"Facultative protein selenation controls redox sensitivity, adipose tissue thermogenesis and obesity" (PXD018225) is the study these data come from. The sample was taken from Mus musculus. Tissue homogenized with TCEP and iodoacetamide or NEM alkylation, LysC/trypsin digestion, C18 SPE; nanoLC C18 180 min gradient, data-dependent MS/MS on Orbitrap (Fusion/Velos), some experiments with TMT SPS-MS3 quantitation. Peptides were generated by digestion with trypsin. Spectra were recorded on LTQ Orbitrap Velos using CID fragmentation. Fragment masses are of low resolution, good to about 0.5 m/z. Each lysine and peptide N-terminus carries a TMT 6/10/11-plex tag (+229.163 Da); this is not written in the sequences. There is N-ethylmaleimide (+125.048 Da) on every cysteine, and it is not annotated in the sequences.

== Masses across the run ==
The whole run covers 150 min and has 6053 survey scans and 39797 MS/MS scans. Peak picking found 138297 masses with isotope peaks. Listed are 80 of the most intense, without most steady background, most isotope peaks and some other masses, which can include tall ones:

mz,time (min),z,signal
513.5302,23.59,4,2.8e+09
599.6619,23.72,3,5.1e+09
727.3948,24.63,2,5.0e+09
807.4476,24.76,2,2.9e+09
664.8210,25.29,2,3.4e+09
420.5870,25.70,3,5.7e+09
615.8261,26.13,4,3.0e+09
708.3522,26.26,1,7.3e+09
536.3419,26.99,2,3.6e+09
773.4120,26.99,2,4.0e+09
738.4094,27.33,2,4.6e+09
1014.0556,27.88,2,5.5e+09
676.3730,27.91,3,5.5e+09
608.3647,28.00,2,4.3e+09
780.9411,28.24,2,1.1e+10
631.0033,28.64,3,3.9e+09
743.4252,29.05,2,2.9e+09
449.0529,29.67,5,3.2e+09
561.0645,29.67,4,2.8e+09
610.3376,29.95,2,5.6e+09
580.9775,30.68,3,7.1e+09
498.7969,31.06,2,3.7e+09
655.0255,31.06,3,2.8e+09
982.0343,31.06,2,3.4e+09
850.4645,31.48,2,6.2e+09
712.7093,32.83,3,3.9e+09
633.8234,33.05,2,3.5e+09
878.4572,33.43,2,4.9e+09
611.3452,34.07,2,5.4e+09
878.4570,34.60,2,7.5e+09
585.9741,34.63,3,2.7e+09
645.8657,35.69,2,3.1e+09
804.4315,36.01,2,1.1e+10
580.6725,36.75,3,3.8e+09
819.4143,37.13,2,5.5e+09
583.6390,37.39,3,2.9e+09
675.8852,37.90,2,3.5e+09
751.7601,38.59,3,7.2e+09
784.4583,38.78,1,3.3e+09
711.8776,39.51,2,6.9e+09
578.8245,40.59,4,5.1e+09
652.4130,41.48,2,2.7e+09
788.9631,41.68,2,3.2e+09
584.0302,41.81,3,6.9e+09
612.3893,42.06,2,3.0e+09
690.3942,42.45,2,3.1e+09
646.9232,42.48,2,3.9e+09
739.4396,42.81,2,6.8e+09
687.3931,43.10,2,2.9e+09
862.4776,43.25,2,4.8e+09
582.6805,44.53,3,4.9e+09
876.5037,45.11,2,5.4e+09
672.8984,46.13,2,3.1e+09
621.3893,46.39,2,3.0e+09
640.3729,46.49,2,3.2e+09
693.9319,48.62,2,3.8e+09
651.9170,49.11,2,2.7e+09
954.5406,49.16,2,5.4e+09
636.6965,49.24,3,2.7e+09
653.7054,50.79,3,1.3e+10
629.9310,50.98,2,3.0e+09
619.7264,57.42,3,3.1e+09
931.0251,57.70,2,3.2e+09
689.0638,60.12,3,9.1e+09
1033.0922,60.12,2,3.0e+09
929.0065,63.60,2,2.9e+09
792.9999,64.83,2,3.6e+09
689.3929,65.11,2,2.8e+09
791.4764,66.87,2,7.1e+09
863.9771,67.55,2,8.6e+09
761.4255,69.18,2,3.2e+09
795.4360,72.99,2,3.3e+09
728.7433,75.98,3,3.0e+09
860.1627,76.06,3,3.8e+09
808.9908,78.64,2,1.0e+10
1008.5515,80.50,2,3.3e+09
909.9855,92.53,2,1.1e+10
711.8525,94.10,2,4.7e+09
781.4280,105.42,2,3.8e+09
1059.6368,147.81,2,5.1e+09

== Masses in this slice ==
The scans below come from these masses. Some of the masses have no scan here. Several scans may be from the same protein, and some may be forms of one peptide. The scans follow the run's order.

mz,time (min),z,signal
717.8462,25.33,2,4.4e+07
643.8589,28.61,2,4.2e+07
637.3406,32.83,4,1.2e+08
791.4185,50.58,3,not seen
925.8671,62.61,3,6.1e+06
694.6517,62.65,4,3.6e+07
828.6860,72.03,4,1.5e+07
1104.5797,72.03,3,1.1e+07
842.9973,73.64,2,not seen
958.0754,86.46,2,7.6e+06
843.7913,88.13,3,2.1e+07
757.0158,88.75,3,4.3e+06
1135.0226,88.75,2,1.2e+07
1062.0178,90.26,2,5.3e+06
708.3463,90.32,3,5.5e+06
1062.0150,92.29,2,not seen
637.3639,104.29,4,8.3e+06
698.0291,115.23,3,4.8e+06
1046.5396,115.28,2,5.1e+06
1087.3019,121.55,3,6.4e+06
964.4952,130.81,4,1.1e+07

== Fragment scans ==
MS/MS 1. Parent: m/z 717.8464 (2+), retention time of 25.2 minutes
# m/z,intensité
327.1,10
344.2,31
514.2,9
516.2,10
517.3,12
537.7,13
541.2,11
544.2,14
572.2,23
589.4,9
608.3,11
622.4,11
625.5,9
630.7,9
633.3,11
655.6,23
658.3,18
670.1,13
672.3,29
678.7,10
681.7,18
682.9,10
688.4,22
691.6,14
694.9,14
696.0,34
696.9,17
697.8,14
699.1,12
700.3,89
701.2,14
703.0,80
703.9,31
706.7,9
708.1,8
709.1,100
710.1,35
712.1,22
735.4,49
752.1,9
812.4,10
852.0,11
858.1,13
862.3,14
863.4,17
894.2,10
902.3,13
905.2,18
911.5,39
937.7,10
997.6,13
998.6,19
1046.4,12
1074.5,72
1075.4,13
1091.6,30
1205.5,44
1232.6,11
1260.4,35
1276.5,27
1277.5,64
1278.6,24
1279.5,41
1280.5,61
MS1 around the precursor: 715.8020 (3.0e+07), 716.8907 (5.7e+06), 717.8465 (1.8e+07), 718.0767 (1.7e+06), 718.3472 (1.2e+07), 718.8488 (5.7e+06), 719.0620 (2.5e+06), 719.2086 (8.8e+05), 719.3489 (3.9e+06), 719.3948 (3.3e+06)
Call: NCQPNYWR (near certain)
Protein: N(4)-(beta-N-acetylglucosaminyl)-L-asparaginase (Aga, Q64191)
Peaks accounted for: 344.2 (b1), 544.2 (a2), 572.2 (b2), 672.3 (a3), 700.3 (b3), 701.2 (b3 iso1), 709.1 (p-H2O 2+), 735.4 (y5), 863.4 (y6), 911.5 (b5), 1074.5 (b6), 1075.4 (b6 iso1), 1091.6 (y7), 1260.4 (b7)

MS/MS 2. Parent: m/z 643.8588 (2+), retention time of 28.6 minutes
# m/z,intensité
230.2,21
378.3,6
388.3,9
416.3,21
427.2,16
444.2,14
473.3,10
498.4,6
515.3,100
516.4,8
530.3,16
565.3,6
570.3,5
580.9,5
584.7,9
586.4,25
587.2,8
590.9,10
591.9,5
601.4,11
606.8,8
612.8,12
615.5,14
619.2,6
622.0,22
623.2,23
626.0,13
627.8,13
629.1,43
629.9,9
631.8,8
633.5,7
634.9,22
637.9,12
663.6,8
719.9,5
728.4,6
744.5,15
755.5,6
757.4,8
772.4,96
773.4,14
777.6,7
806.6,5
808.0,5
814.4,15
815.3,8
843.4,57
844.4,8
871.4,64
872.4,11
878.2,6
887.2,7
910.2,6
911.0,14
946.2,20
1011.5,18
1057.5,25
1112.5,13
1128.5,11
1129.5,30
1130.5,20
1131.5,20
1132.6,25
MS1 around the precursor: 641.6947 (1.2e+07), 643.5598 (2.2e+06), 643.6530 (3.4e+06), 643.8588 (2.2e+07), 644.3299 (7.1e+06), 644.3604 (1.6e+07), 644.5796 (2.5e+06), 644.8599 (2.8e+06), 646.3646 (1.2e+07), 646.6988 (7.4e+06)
Call: WGGLEAPATR (near certain)
Protein: Ubiquitin carboxyl-terminal hydrolase 19 (Usp19, Q3UJD6)
Peaks accounted for: 388.3 (a1), 416.3 (b1), 427.2 (y4-NH3 or y9-H2O 2+), 444.2 (y4), 473.3 (b2), 498.4 (y5-NH3), 515.3 (y5), 516.4 (y5 iso1), 530.3 (b3), 615.5 (a4), 634.9 (p-H2O 2+), 757.4 (y7), 772.4 (b5), 773.4 (b5 iso1), 814.4 (y8), 815.3 (y8 iso1), 843.4 (b6), 844.4 (b6 iso1), 871.4 (y9), 872.4 (y9 iso1), 1011.5 (b8), 1112.5 (b9)

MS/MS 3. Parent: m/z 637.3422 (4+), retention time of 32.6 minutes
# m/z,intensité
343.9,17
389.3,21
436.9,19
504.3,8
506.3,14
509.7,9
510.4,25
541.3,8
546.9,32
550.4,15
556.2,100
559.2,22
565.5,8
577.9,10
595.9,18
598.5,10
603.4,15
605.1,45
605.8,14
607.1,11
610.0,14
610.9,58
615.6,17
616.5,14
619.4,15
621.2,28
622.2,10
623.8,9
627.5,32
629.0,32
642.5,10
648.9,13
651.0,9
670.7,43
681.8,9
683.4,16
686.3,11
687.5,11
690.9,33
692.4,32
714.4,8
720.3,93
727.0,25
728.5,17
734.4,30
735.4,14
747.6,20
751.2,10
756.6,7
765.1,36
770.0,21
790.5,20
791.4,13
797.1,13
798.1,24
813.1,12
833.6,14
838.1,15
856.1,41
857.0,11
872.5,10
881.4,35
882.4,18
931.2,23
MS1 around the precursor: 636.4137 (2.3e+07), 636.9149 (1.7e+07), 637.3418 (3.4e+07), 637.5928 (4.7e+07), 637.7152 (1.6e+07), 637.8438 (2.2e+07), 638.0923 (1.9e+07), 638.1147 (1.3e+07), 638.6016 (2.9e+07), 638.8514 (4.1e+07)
Call: RANDADKAPMHFMVDTLR (near certain)
Protein: Serine hydrolase-like protein (Serhl, Q9EPB5)
Peaks accounted for: 343.9 (b4 2+), 389.3 (y3), 436.9 (b6 2+), 504.3 (y4), 556.2 (b11 3+), 603.4 (y5), 605.1 (b12 3+), 623.8 (y10 2+), 686.3 (b4), 720.3 (b15 3+), 734.4 (y6), 735.4 (y6 iso1), 765.1 (b10 2+), 833.6 (b11 2+), 838.1 (y12 2+), 872.5 (b6), 881.4 (y7), 882.4 (y7 iso1), 931.2 (y14 2+)

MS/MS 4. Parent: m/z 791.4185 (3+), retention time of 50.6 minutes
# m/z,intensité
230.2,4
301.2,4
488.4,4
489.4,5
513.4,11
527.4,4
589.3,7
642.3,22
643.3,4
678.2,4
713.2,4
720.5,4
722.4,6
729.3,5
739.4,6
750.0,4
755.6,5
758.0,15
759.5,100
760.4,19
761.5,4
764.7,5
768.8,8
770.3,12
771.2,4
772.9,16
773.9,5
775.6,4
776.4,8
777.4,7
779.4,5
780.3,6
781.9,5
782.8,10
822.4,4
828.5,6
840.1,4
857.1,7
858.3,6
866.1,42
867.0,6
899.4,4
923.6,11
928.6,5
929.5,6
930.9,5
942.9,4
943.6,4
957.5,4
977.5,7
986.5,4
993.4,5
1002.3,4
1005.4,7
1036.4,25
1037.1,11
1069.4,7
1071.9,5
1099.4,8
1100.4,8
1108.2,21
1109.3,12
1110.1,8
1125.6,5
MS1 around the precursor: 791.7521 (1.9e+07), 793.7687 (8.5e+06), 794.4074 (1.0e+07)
Call: APEDSERESGQEVLQSLIR (near certain)
Protein: Chromodomain-helicase-DNA-binding protein 2 (Chd2, E9PZM4)
Peaks accounted for: 301.2 (b1), 488.4 (y4), 527.4 (b3), 642.3 (b4), 643.3 (b4 iso1), 758.0 (y13 2+), 772.9 (b12 2+), 828.5 (y7), 866.1 (y15 2+), 923.6 (y16 2+), 957.5 (y8), 1036.4 (y18 2+)

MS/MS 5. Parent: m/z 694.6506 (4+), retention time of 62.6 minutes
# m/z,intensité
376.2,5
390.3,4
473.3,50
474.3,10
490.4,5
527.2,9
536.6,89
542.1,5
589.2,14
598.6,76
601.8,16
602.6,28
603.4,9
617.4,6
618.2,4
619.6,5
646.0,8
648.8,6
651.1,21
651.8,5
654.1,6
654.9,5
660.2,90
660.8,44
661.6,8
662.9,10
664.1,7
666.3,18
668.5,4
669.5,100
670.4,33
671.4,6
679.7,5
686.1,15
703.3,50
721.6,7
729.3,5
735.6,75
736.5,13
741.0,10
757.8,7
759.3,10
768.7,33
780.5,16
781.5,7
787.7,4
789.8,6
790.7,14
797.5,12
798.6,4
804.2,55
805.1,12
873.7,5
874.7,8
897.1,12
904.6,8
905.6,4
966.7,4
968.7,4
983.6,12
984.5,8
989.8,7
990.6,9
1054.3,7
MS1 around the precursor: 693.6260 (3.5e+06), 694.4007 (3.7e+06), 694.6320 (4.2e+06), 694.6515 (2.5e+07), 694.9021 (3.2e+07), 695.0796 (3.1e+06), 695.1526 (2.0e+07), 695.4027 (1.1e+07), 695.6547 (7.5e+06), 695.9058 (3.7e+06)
Call: KQENLMPAVHWWQPVPK (near certain)
Protein: Inactive C-alpha-formylglycine-generating enzyme 2 (Sumf2, Q8BPG6)
Peaks accounted for: 376.2 (y1), 473.3 (y2), 474.3 (y2 iso1), 536.6 (b5 2+ or b10 3+), 598.6 (b11 3+), 601.8 (b6 2+), 654.1 (y8 2+), 669.5 (y4), 670.4 (y4 iso1), 686.1 (b8 2+), 703.3 (y9 2+ or b13 3+), 735.6 (b9 2+ or b14 3+), 768.7 (b15 3+), 780.5 (y5-NH3), 781.5 (y5-NH3 iso1), 787.7 (y11 2+), 797.5 (y5), 798.6 (y5 iso1), 804.2 (b10 2+), 897.1 (b11 2+), 983.6 (y6), 984.5 (y6 iso1), 1054.3 (b13 2+)

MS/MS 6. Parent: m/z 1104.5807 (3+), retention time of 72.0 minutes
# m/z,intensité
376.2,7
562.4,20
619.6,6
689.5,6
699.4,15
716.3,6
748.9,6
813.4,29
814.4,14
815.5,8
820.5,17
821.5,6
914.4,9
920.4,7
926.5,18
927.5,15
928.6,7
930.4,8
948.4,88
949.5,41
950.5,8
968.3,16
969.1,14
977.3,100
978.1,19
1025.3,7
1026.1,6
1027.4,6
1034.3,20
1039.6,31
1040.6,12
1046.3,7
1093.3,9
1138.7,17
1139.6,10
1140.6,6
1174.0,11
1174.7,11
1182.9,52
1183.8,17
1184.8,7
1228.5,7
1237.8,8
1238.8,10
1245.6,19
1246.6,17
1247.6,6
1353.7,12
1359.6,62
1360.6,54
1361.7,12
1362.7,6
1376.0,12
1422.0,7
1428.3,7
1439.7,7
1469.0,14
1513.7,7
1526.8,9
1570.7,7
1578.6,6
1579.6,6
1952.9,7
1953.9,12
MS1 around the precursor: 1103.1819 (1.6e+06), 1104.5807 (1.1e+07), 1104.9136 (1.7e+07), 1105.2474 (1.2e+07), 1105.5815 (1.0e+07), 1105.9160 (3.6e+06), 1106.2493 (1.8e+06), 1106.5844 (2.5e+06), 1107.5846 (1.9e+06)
Call: VEGSSMQPSLNPGGSQSSDVVLLNHWK (near certain)
Protein: Mitochondrial inner membrane protease subunit 2 (Immp2l, Q8BPT6)
Peaks accounted for: 376.2 (y1), 562.4 (y2), 689.5 (b5), 699.4 (y3), 813.4 (y4), 814.4 (y4 iso1), 820.5 (b6 or b15-H2O 2+), 926.5 (y5), 930.4 (b7-H2O), 948.4 (b7), 949.5 (b7 iso1), 977.3 (y16 2+), 1027.4 (b8-H2O), 1034.3 (y17 2+), 1039.6 (y6), 1040.6 (y6 iso1), 1138.7 (y7), 1139.6 (y7 iso1), 1182.9 (y20 2+), 1228.5 (b10-NH3), 1237.8 (y8), 1245.6 (b10), 1359.6 (b11), 1360.6 (b11 iso1), 1376.0 (b25 2+), 1469.0 (b26 2+), 1513.7 (b13), 1526.8 (y11), 1570.7 (b14), 1952.9 (y16)

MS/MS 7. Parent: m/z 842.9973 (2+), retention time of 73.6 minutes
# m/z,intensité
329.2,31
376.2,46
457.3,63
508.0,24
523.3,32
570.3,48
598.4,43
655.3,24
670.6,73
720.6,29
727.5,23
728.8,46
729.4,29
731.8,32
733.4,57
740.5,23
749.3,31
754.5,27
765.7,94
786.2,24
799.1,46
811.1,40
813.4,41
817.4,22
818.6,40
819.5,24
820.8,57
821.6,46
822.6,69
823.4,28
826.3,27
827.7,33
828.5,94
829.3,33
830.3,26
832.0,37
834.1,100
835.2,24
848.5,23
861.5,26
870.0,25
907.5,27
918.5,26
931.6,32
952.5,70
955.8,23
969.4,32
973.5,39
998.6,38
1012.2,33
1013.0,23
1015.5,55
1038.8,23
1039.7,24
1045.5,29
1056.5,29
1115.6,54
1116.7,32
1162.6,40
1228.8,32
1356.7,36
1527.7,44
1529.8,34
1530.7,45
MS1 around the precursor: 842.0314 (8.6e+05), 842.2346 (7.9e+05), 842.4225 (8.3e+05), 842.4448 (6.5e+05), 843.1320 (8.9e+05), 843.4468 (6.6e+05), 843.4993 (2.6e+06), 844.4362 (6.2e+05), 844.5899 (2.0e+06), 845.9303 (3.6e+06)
Call: VQIYNPAFFK (near certain)
Protein: CMP-N-acetylneuraminate-beta-galactosamide-alpha-2,3-sialyltransferase 2 (St3gal2, Q11204)
Peaks accounted for: 329.2 (b1), 376.2 (y1), 457.3 (b2), 523.3 (y2), 570.3 (b3), 733.4 (b4), 834.1 (p-H2O 2+), 952.5 (y6), 1015.5 (b7), 1115.6 (y7), 1116.7 (y7 iso1), 1162.6 (b8), 1228.8 (y8), 1356.7 (y9)

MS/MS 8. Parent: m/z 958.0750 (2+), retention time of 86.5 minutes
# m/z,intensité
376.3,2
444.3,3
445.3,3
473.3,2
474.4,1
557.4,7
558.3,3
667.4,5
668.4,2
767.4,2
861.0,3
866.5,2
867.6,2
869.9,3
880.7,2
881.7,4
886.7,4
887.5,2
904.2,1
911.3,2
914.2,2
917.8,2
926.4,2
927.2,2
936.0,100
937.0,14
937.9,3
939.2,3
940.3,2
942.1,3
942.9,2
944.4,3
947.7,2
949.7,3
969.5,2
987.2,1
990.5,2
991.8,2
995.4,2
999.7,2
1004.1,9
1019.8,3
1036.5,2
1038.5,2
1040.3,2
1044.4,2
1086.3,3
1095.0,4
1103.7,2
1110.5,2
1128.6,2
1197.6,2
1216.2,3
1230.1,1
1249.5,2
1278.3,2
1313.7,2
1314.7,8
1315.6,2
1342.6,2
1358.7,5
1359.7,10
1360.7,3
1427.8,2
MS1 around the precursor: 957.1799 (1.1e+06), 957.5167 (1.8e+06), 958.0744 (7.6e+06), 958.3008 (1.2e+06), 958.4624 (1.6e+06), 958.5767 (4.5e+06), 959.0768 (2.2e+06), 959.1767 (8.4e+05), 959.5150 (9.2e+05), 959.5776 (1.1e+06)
Call: no reliable match

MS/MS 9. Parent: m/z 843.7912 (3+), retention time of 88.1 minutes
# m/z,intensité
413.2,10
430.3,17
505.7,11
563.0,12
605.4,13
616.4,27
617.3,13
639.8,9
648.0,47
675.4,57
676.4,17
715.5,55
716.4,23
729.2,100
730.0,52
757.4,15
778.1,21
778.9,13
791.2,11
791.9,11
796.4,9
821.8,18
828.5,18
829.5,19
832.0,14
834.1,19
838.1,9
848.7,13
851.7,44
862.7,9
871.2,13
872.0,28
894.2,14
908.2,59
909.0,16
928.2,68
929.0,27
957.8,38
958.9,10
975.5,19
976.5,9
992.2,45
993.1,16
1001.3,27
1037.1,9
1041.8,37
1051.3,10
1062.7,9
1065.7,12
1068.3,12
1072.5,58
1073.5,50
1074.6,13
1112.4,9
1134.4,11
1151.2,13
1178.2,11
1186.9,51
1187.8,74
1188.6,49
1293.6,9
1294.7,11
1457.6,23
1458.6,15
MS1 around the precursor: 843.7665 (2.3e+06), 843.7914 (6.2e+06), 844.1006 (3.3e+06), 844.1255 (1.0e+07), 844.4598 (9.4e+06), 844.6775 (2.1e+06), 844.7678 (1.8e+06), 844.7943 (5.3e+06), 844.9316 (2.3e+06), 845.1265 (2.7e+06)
Call: GLCRPENIGYPFLVSVPASR (near certain)
Protein: Ubiquitin carboxyl-terminal hydrolase 19 (Usp19, Q3UJD6)
Peaks accounted for: 413.2 (y4-NH3), 430.3 (y4), 505.7 (b6 2+), 563.0 (b7 2+), 616.4 (y6), 617.3 (y6 iso1), 648.0 (b9 2+), 715.5 (y7), 716.4 (y7 iso1), 729.2 (b10 2+), 778.1 (b11 2+), 828.5 (y8), 838.1 (p-H2O 3+), 851.7 (b12 2+), 908.2 (b13 2+), 957.8 (b14 2+), 975.5 (y9), 976.5 (y9 iso1), 1001.3 (b15 2+), 1065.7 (y18 2+), 1072.5 (y10), 1073.5 (y10 iso1), 1178.2 (b19 2+), 1294.7 (b9), 1457.6 (b10), 1458.6 (b10 iso1)

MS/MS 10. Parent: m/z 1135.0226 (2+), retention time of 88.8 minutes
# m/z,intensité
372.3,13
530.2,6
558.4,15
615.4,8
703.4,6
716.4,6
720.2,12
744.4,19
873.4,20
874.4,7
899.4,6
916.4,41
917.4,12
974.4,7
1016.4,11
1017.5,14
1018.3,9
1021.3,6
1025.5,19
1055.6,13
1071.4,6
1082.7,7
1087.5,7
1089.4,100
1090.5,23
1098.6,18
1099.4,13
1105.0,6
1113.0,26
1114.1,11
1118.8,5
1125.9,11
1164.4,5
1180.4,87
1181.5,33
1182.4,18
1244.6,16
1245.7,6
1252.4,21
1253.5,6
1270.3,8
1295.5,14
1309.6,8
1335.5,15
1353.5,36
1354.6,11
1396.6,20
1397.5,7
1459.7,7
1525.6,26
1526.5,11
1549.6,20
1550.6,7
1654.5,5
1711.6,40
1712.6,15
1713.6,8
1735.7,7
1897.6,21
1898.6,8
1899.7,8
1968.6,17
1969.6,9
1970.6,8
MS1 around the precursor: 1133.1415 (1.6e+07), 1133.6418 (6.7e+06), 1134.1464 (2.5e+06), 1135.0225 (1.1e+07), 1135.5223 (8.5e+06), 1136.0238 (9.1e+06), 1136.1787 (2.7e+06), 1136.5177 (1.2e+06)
Call: AAWGEETDYTPVWCMR (near certain)
Protein: Uroporphyrinogen decarboxylase (Urod, P70697)
Peaks accounted for: 372.3 (b2), 530.2 (a3), 558.4 (b3), 615.4 (b4), 716.4 (a5), 720.2 (y4), 744.4 (b5), 873.4 (b6), 874.4 (b6 iso1), 899.4 (y6-NH3), 916.4 (y6), 917.4 (y6 iso1), 974.4 (b7), 1017.5 (y7), 1018.3 (y7 iso1), 1071.4 (b8-H2O), 1089.4 (b8), 1090.5 (b8 iso1), 1125.9 (p-H2O 2+), 1180.4 (y8), 1181.5 (y8 iso1), 1252.4 (b9), 1253.5 (b9 iso1), 1295.5 (y9), 1335.5 (b10-H2O), 1353.5 (b10), 1354.6 (b10 iso1), 1396.6 (y10), 1397.5 (y10 iso1), 1525.6 (y11), 1526.5 (y11 iso1), 1549.6 (b12), 1550.6 (b12 iso1), 1654.5 (y12), 1711.6 (y13), 1712.6 (y13 iso1), 1735.7 (b13), 1897.6 (y14), 1898.6 (y14 iso1), 1968.6 (y15), 1969.6 (y15 iso1)

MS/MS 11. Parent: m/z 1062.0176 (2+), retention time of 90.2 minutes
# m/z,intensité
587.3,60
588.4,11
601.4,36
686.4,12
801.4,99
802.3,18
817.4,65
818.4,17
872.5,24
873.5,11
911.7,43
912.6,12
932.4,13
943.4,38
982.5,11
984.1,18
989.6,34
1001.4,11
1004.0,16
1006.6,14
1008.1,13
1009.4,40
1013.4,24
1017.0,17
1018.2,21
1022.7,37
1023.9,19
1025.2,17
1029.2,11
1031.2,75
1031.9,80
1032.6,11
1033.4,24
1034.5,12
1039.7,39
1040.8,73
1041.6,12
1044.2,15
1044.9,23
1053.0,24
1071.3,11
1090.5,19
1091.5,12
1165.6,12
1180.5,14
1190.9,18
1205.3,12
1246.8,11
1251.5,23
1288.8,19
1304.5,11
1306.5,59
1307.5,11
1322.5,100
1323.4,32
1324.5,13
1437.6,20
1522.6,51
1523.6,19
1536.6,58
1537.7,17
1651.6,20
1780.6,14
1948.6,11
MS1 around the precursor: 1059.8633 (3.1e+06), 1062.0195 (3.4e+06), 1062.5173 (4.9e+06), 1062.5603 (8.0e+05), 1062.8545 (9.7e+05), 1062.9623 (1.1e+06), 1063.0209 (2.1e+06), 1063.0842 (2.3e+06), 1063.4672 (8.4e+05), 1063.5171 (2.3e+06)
Call: LEDVDAAFTDTDCVVR (near certain)
Protein: Ubiquitin carboxyl-terminal hydrolase 19 (Usp19, Q3UJD6)
Peaks accounted for: 587.3 (b3), 588.4 (b3 iso1), 601.4 (y4), 686.4 (b4), 801.4 (b5), 802.3 (b5 iso1), 817.4 (y6), 818.4 (y6 iso1), 872.5 (b6), 873.5 (b6 iso1), 932.4 (y7), 943.4 (b7), 1033.4 (y8), 1034.5 (y8 iso1), 1053.0 (p-H2O 2+), 1090.5 (b8), 1091.5 (b8 iso1), 1180.5 (y9), 1251.5 (y10), 1304.5 (y11-H2O), 1306.5 (b10), 1307.5 (b10 iso1), 1322.5 (y11), 1323.4 (y11 iso1), 1437.6 (y12), 1522.6 (b12), 1523.6 (b12 iso1), 1536.6 (y13), 1537.7 (y13 iso1), 1651.6 (y14), 1780.6 (y15)

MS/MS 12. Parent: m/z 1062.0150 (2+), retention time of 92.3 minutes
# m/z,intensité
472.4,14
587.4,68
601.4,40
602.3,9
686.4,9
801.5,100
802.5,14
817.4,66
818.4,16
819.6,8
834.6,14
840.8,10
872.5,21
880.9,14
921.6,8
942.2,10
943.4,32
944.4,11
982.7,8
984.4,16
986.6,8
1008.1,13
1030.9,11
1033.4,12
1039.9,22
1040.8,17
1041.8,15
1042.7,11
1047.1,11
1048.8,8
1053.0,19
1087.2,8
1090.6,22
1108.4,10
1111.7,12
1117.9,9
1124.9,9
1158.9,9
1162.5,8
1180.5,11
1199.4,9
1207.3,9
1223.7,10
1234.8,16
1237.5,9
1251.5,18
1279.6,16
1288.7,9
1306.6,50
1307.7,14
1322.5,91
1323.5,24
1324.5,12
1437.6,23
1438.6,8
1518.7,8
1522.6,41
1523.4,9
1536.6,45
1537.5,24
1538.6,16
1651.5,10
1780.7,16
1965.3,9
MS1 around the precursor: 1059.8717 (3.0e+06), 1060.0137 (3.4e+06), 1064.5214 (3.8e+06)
Same precursor as scan 11, but 2 min later. Shared peaks include that scan's y8, y9, y10, y11, y12, y13, y14 and y15.
Call: LEDVDAAFTDTDCVVR (near certain)
Protein: Ubiquitin carboxyl-terminal hydrolase 19 (Usp19, Q3UJD6)
Peaks accounted for: 472.4 (b2), 587.4 (b3), 601.4 (y4), 602.3 (y4 iso1), 686.4 (b4), 801.5 (b5), 802.5 (b5 iso1), 817.4 (y6), 818.4 (y6 iso1), 872.5 (b6), 943.4 (b7), 944.4 (b7 iso1), 1033.4 (y8), 1053.0 (p-H2O 2+), 1090.6 (b8), 1162.5 (y9-H2O), 1180.5 (y9), 1251.5 (y10), 1288.7 (b10-H2O), 1306.6 (b10), 1307.7 (b10 iso1), 1322.5 (y11), 1323.5 (y11 iso1), 1437.6 (y12), 1438.6 (y12 iso1), 1518.7 (y13-H2O), 1522.6 (b12), 1536.6 (y13), 1537.5 (y13 iso1), 1651.5 (y14), 1780.7 (y15)

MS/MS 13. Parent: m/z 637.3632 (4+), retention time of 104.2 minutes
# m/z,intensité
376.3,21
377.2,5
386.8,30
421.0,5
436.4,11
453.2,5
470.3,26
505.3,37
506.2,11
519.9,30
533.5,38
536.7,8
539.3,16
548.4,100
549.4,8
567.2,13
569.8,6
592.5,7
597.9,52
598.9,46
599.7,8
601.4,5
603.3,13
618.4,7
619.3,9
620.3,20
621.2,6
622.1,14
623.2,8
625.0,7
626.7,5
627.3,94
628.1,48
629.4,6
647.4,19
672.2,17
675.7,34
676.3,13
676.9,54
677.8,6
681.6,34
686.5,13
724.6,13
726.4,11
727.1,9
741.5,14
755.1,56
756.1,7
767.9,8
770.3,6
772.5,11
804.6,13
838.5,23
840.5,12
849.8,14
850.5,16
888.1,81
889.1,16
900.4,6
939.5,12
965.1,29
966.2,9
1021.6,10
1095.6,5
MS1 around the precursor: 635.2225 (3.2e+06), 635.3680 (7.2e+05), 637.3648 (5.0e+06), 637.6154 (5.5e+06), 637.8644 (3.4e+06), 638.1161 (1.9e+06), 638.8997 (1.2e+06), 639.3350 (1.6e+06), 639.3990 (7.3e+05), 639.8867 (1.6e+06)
Call: CVPSVVVGVVGMGHVPGIEK (near certain)
Protein: TraB domain-containing protein (Trabd, Q99JY4)
Peaks accounted for: 376.3 (y1), 377.2 (y1 iso1), 386.8 (y5 2+), 436.4 (y6 2+), 505.3 (y2), 506.2 (y2 iso1), 533.5 (y8 2+), 539.3 (b2-H2O), 569.8 (y15 3+), 601.4 (y3-NH3), 618.4 (y3), 627.3 (y10 2+), 647.4 (b10 2+), 675.7 (y4 or b11 2+), 676.9 (y11 2+), 726.4 (y12 2+), 741.5 (b4 or b12 2+), 755.1 (y13 2+), 770.3 (b13 2+), 772.5 (y5), 804.6 (y14 2+), 838.5 (b14 2+), 840.5 (b5), 888.1 (b15 2+), 939.5 (b6), 965.1 (b17 2+), 1021.6 (b18 2+), 1095.6 (b8)

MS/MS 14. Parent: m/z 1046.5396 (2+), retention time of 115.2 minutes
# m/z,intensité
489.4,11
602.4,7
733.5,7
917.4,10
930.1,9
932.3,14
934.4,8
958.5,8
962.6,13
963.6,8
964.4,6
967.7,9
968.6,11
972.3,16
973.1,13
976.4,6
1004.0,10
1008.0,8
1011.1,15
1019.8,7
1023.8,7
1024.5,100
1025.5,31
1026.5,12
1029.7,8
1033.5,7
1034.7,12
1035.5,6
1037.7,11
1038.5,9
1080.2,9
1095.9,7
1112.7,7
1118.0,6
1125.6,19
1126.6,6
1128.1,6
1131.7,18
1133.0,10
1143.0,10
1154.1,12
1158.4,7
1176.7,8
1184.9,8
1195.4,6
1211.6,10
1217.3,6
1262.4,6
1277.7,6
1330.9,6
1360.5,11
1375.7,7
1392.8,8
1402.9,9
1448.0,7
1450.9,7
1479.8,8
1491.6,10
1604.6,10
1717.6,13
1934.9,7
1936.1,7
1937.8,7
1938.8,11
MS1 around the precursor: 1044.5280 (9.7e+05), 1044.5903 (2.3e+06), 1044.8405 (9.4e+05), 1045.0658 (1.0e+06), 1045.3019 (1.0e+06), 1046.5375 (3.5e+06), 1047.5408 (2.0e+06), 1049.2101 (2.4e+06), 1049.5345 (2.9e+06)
Call: NCENFYSFMILK (very likely)
Protein: Sterile alpha motif domain-containing protein 9-like (Samd9l, Q69Z37)
Peaks accounted for: 489.4 (y2), 602.4 (y3), 733.5 (y4), 934.4 (a5), 962.6 (b5), 963.6 (b5 iso1), 967.7 (y6), 1037.7 (p-H2O 2+), 1112.7 (y7-H2O), 1125.6 (b6), 1126.6 (b6 iso1), 1277.7 (y8)

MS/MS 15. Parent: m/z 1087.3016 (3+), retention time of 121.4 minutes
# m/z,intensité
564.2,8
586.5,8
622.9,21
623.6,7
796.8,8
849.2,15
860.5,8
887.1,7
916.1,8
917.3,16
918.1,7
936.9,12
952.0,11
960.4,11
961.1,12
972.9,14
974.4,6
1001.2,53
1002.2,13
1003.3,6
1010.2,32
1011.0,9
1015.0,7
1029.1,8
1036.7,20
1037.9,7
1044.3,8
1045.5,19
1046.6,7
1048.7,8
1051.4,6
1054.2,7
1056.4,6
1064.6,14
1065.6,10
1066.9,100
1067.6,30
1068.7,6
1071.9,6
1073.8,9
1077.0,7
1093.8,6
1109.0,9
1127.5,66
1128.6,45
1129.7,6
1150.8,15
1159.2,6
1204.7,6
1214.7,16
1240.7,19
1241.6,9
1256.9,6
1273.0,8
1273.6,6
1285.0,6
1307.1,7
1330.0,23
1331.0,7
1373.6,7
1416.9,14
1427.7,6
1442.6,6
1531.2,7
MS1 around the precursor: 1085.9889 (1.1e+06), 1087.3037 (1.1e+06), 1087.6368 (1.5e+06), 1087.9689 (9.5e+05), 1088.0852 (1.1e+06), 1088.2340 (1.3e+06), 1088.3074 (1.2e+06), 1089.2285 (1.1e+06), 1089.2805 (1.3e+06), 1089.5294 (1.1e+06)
Call: LKPCPAGIIDQLSVIPNSNEPLK isolated at M+1 (near certain)
Protein: WD repeat-containing protein 7 (Wdr7, Q920I9)
Peaks accounted for: 586.5 (y3), 796.8 (b10 2+), 860.5 (b11 2+), 917.3 (b12 2+), 952.0 (b13-NH3 2+ or b13-H2O 2+), 960.4 (b13 2+), 1001.2 (b14-H2O 2+), 1010.2 (b14 2+), 1066.9 (b15 2+), 1127.5 (y8), 1128.6 (y8 iso1), 1240.7 (y9), 1241.6 (y9 iso1), 1273.0 (b19 2+), 1442.6 (b22 2+)

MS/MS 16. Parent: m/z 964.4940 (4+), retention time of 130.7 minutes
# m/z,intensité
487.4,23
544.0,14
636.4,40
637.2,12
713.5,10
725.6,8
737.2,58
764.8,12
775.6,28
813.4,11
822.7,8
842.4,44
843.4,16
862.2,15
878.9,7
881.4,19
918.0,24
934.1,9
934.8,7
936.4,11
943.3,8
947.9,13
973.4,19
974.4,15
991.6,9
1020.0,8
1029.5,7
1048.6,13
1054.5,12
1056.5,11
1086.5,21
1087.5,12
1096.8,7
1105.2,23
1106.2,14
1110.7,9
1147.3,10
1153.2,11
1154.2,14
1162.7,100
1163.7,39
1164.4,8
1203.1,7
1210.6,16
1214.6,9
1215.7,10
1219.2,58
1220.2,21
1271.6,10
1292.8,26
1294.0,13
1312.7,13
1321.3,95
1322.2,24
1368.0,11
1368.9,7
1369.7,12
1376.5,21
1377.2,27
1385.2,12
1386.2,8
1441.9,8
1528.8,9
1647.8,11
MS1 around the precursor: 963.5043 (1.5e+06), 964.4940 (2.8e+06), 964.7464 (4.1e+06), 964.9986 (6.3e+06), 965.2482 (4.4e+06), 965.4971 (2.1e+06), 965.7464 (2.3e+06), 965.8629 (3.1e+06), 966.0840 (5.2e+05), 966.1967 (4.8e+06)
Call: AVSPEEMLQGFLNNN[Deamidated]SHLDKDCGELILQR (toss-up) / AVSPEEMLQGFLN[Deamidated]NNSHLDKDCGELILQR (long shot) / AVSPEEMLQGFLNN[Deamidated]NSHLDKDCGELILQR (long shot)
Protein: Serine hydrolase-like protein (Serhl, Q9EPB5), if the peptide is right
Peaks accounted for (top candidate): 487.4 (b3 or b7 2+), 636.4 (b10 2+), 713.5 (b5), 764.8 (y10 2+), 775.6 (y17 3+), 822.7 (y11 2+), 842.4 (b6), 843.4 (b6 iso1), 878.9 (y12 2+), 881.4 (y20 3+), 973.4 (b7), 1048.6 (y15 2+), 1056.5 (y8), 1086.5 (b8), 1087.5 (b8 iso1), 1162.7 (y17 2+), 1214.6 (b9), 1219.2 (y18 2+), 1271.6 (b10), 1292.8 (y19 2+), 1321.3 (y20 2+), 1385.2 (y21 2+), 1441.9 (y22 2+), 1528.8 (y10)

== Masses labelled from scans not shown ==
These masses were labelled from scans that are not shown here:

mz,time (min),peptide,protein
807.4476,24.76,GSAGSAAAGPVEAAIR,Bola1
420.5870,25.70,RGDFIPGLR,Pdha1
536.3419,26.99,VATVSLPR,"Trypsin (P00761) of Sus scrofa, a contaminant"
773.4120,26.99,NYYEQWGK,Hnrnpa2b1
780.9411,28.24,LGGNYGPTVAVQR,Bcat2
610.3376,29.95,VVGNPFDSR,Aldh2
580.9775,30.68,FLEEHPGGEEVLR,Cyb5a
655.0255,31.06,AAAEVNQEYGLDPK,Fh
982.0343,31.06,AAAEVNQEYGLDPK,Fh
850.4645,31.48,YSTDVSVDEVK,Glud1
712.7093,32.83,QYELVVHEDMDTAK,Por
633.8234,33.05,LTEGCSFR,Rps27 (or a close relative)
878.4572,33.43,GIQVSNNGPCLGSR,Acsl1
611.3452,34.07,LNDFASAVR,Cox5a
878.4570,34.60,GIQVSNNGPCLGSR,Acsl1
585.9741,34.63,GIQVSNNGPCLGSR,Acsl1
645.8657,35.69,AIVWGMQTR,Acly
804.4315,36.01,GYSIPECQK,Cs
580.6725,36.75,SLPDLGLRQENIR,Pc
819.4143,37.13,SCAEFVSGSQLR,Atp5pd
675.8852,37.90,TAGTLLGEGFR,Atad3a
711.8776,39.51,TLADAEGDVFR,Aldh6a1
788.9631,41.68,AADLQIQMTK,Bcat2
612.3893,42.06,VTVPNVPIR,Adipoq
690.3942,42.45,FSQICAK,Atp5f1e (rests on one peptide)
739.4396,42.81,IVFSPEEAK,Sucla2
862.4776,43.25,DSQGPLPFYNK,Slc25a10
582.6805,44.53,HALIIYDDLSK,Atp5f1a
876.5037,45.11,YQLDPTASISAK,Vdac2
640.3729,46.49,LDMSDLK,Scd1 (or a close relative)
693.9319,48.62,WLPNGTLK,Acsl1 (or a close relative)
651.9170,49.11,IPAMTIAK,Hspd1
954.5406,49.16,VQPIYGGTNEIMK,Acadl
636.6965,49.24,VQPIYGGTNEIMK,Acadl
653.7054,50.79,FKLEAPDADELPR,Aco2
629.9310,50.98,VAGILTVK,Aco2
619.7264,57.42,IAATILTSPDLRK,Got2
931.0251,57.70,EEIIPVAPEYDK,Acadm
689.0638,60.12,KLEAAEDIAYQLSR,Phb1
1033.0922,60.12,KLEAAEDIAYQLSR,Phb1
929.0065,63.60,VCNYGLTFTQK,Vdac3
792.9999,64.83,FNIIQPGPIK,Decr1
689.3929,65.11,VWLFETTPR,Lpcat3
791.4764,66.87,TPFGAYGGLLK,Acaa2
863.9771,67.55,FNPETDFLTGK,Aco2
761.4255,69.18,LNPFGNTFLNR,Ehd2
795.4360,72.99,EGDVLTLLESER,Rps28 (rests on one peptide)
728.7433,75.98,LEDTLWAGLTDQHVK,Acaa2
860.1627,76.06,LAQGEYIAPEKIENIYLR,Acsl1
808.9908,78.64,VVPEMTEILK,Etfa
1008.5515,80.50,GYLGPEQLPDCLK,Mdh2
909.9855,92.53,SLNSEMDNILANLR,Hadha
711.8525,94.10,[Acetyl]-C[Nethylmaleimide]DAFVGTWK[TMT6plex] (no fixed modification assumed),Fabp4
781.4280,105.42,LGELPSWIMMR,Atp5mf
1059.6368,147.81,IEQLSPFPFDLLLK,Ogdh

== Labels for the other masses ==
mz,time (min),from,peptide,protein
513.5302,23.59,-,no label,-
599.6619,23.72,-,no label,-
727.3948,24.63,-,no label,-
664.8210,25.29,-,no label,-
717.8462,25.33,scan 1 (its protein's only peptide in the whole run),NCQPNYWR,Aga (rests on one peptide)
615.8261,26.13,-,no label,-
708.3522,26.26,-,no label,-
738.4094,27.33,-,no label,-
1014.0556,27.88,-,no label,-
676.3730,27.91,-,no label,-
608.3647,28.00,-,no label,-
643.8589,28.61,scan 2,WGGLEAPATR,Usp19
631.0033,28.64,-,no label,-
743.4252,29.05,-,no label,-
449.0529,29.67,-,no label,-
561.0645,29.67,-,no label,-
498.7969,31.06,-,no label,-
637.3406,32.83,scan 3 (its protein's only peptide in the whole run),RANDADKAPMHFMVDTLR,Serhl (rests on one peptide)
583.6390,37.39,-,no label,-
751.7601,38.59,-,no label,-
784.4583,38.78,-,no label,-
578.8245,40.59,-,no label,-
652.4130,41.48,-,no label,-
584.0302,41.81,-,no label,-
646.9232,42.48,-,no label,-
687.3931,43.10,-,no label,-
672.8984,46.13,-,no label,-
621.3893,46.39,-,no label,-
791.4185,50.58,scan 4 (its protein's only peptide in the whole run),APEDSERESGQEVLQSLIR,Chd2 (rests on one peptide)
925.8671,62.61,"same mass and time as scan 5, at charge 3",KQENLMPAVHWWQPVPK,Sumf2
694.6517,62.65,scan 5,KQENLMPAVHWWQPVPK,Sumf2
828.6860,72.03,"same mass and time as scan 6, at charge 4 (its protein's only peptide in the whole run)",VEGSSMQPSLNPGGSQSSDVVLLNHWK,Immp2l (rests on one peptide)
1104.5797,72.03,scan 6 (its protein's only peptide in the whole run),VEGSSMQPSLNPGGSQSSDVVLLNHWK,Immp2l (rests on one peptide)
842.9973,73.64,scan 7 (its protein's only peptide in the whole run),VQIYNPAFFK,St3gal2 (rests on one peptide)
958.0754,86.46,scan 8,no label,-
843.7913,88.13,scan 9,GLCRPENIGYPFLVSVPASR,Usp19
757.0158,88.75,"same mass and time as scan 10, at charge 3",AAWGEETDYTPVWCMR,Urod
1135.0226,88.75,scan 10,AAWGEETDYTPVWCMR,Urod
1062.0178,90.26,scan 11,LEDVDAAFTDTDCVVR,Usp19
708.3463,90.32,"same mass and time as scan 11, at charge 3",LEDVDAAFTDTDCVVR,Usp19
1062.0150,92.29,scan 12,LEDVDAAFTDTDCVVR,Usp19
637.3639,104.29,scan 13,CVPSVVVGVVGMGHVPGIEK,Trabd
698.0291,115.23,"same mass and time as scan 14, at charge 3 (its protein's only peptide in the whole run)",NCENFYSFMILK,Samd9l (rests on one peptide)
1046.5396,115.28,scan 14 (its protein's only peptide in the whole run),NCENFYSFMILK,Samd9l (rests on one peptide)
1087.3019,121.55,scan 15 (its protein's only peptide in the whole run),LKPCPAGIIDQLSVIPNSNEPLK isolated at M+1,Wdr7 (rests on one peptide)
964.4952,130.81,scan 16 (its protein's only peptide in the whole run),AVSPEEMLQGFLNNN[Deamidated]SHLDKDCGELILQR (only a guess),"Serhl, if the peptide is right (rests on one peptide)"

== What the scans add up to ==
- Scans 2, 9, 11 and 12: 3 peptides of Ubiquitin carboxyl-terminal hydrolase 19 (Usp19, Q3UJD6). These scans cover residues 78-93, 420-429 and 873-892 of its 1360 residues.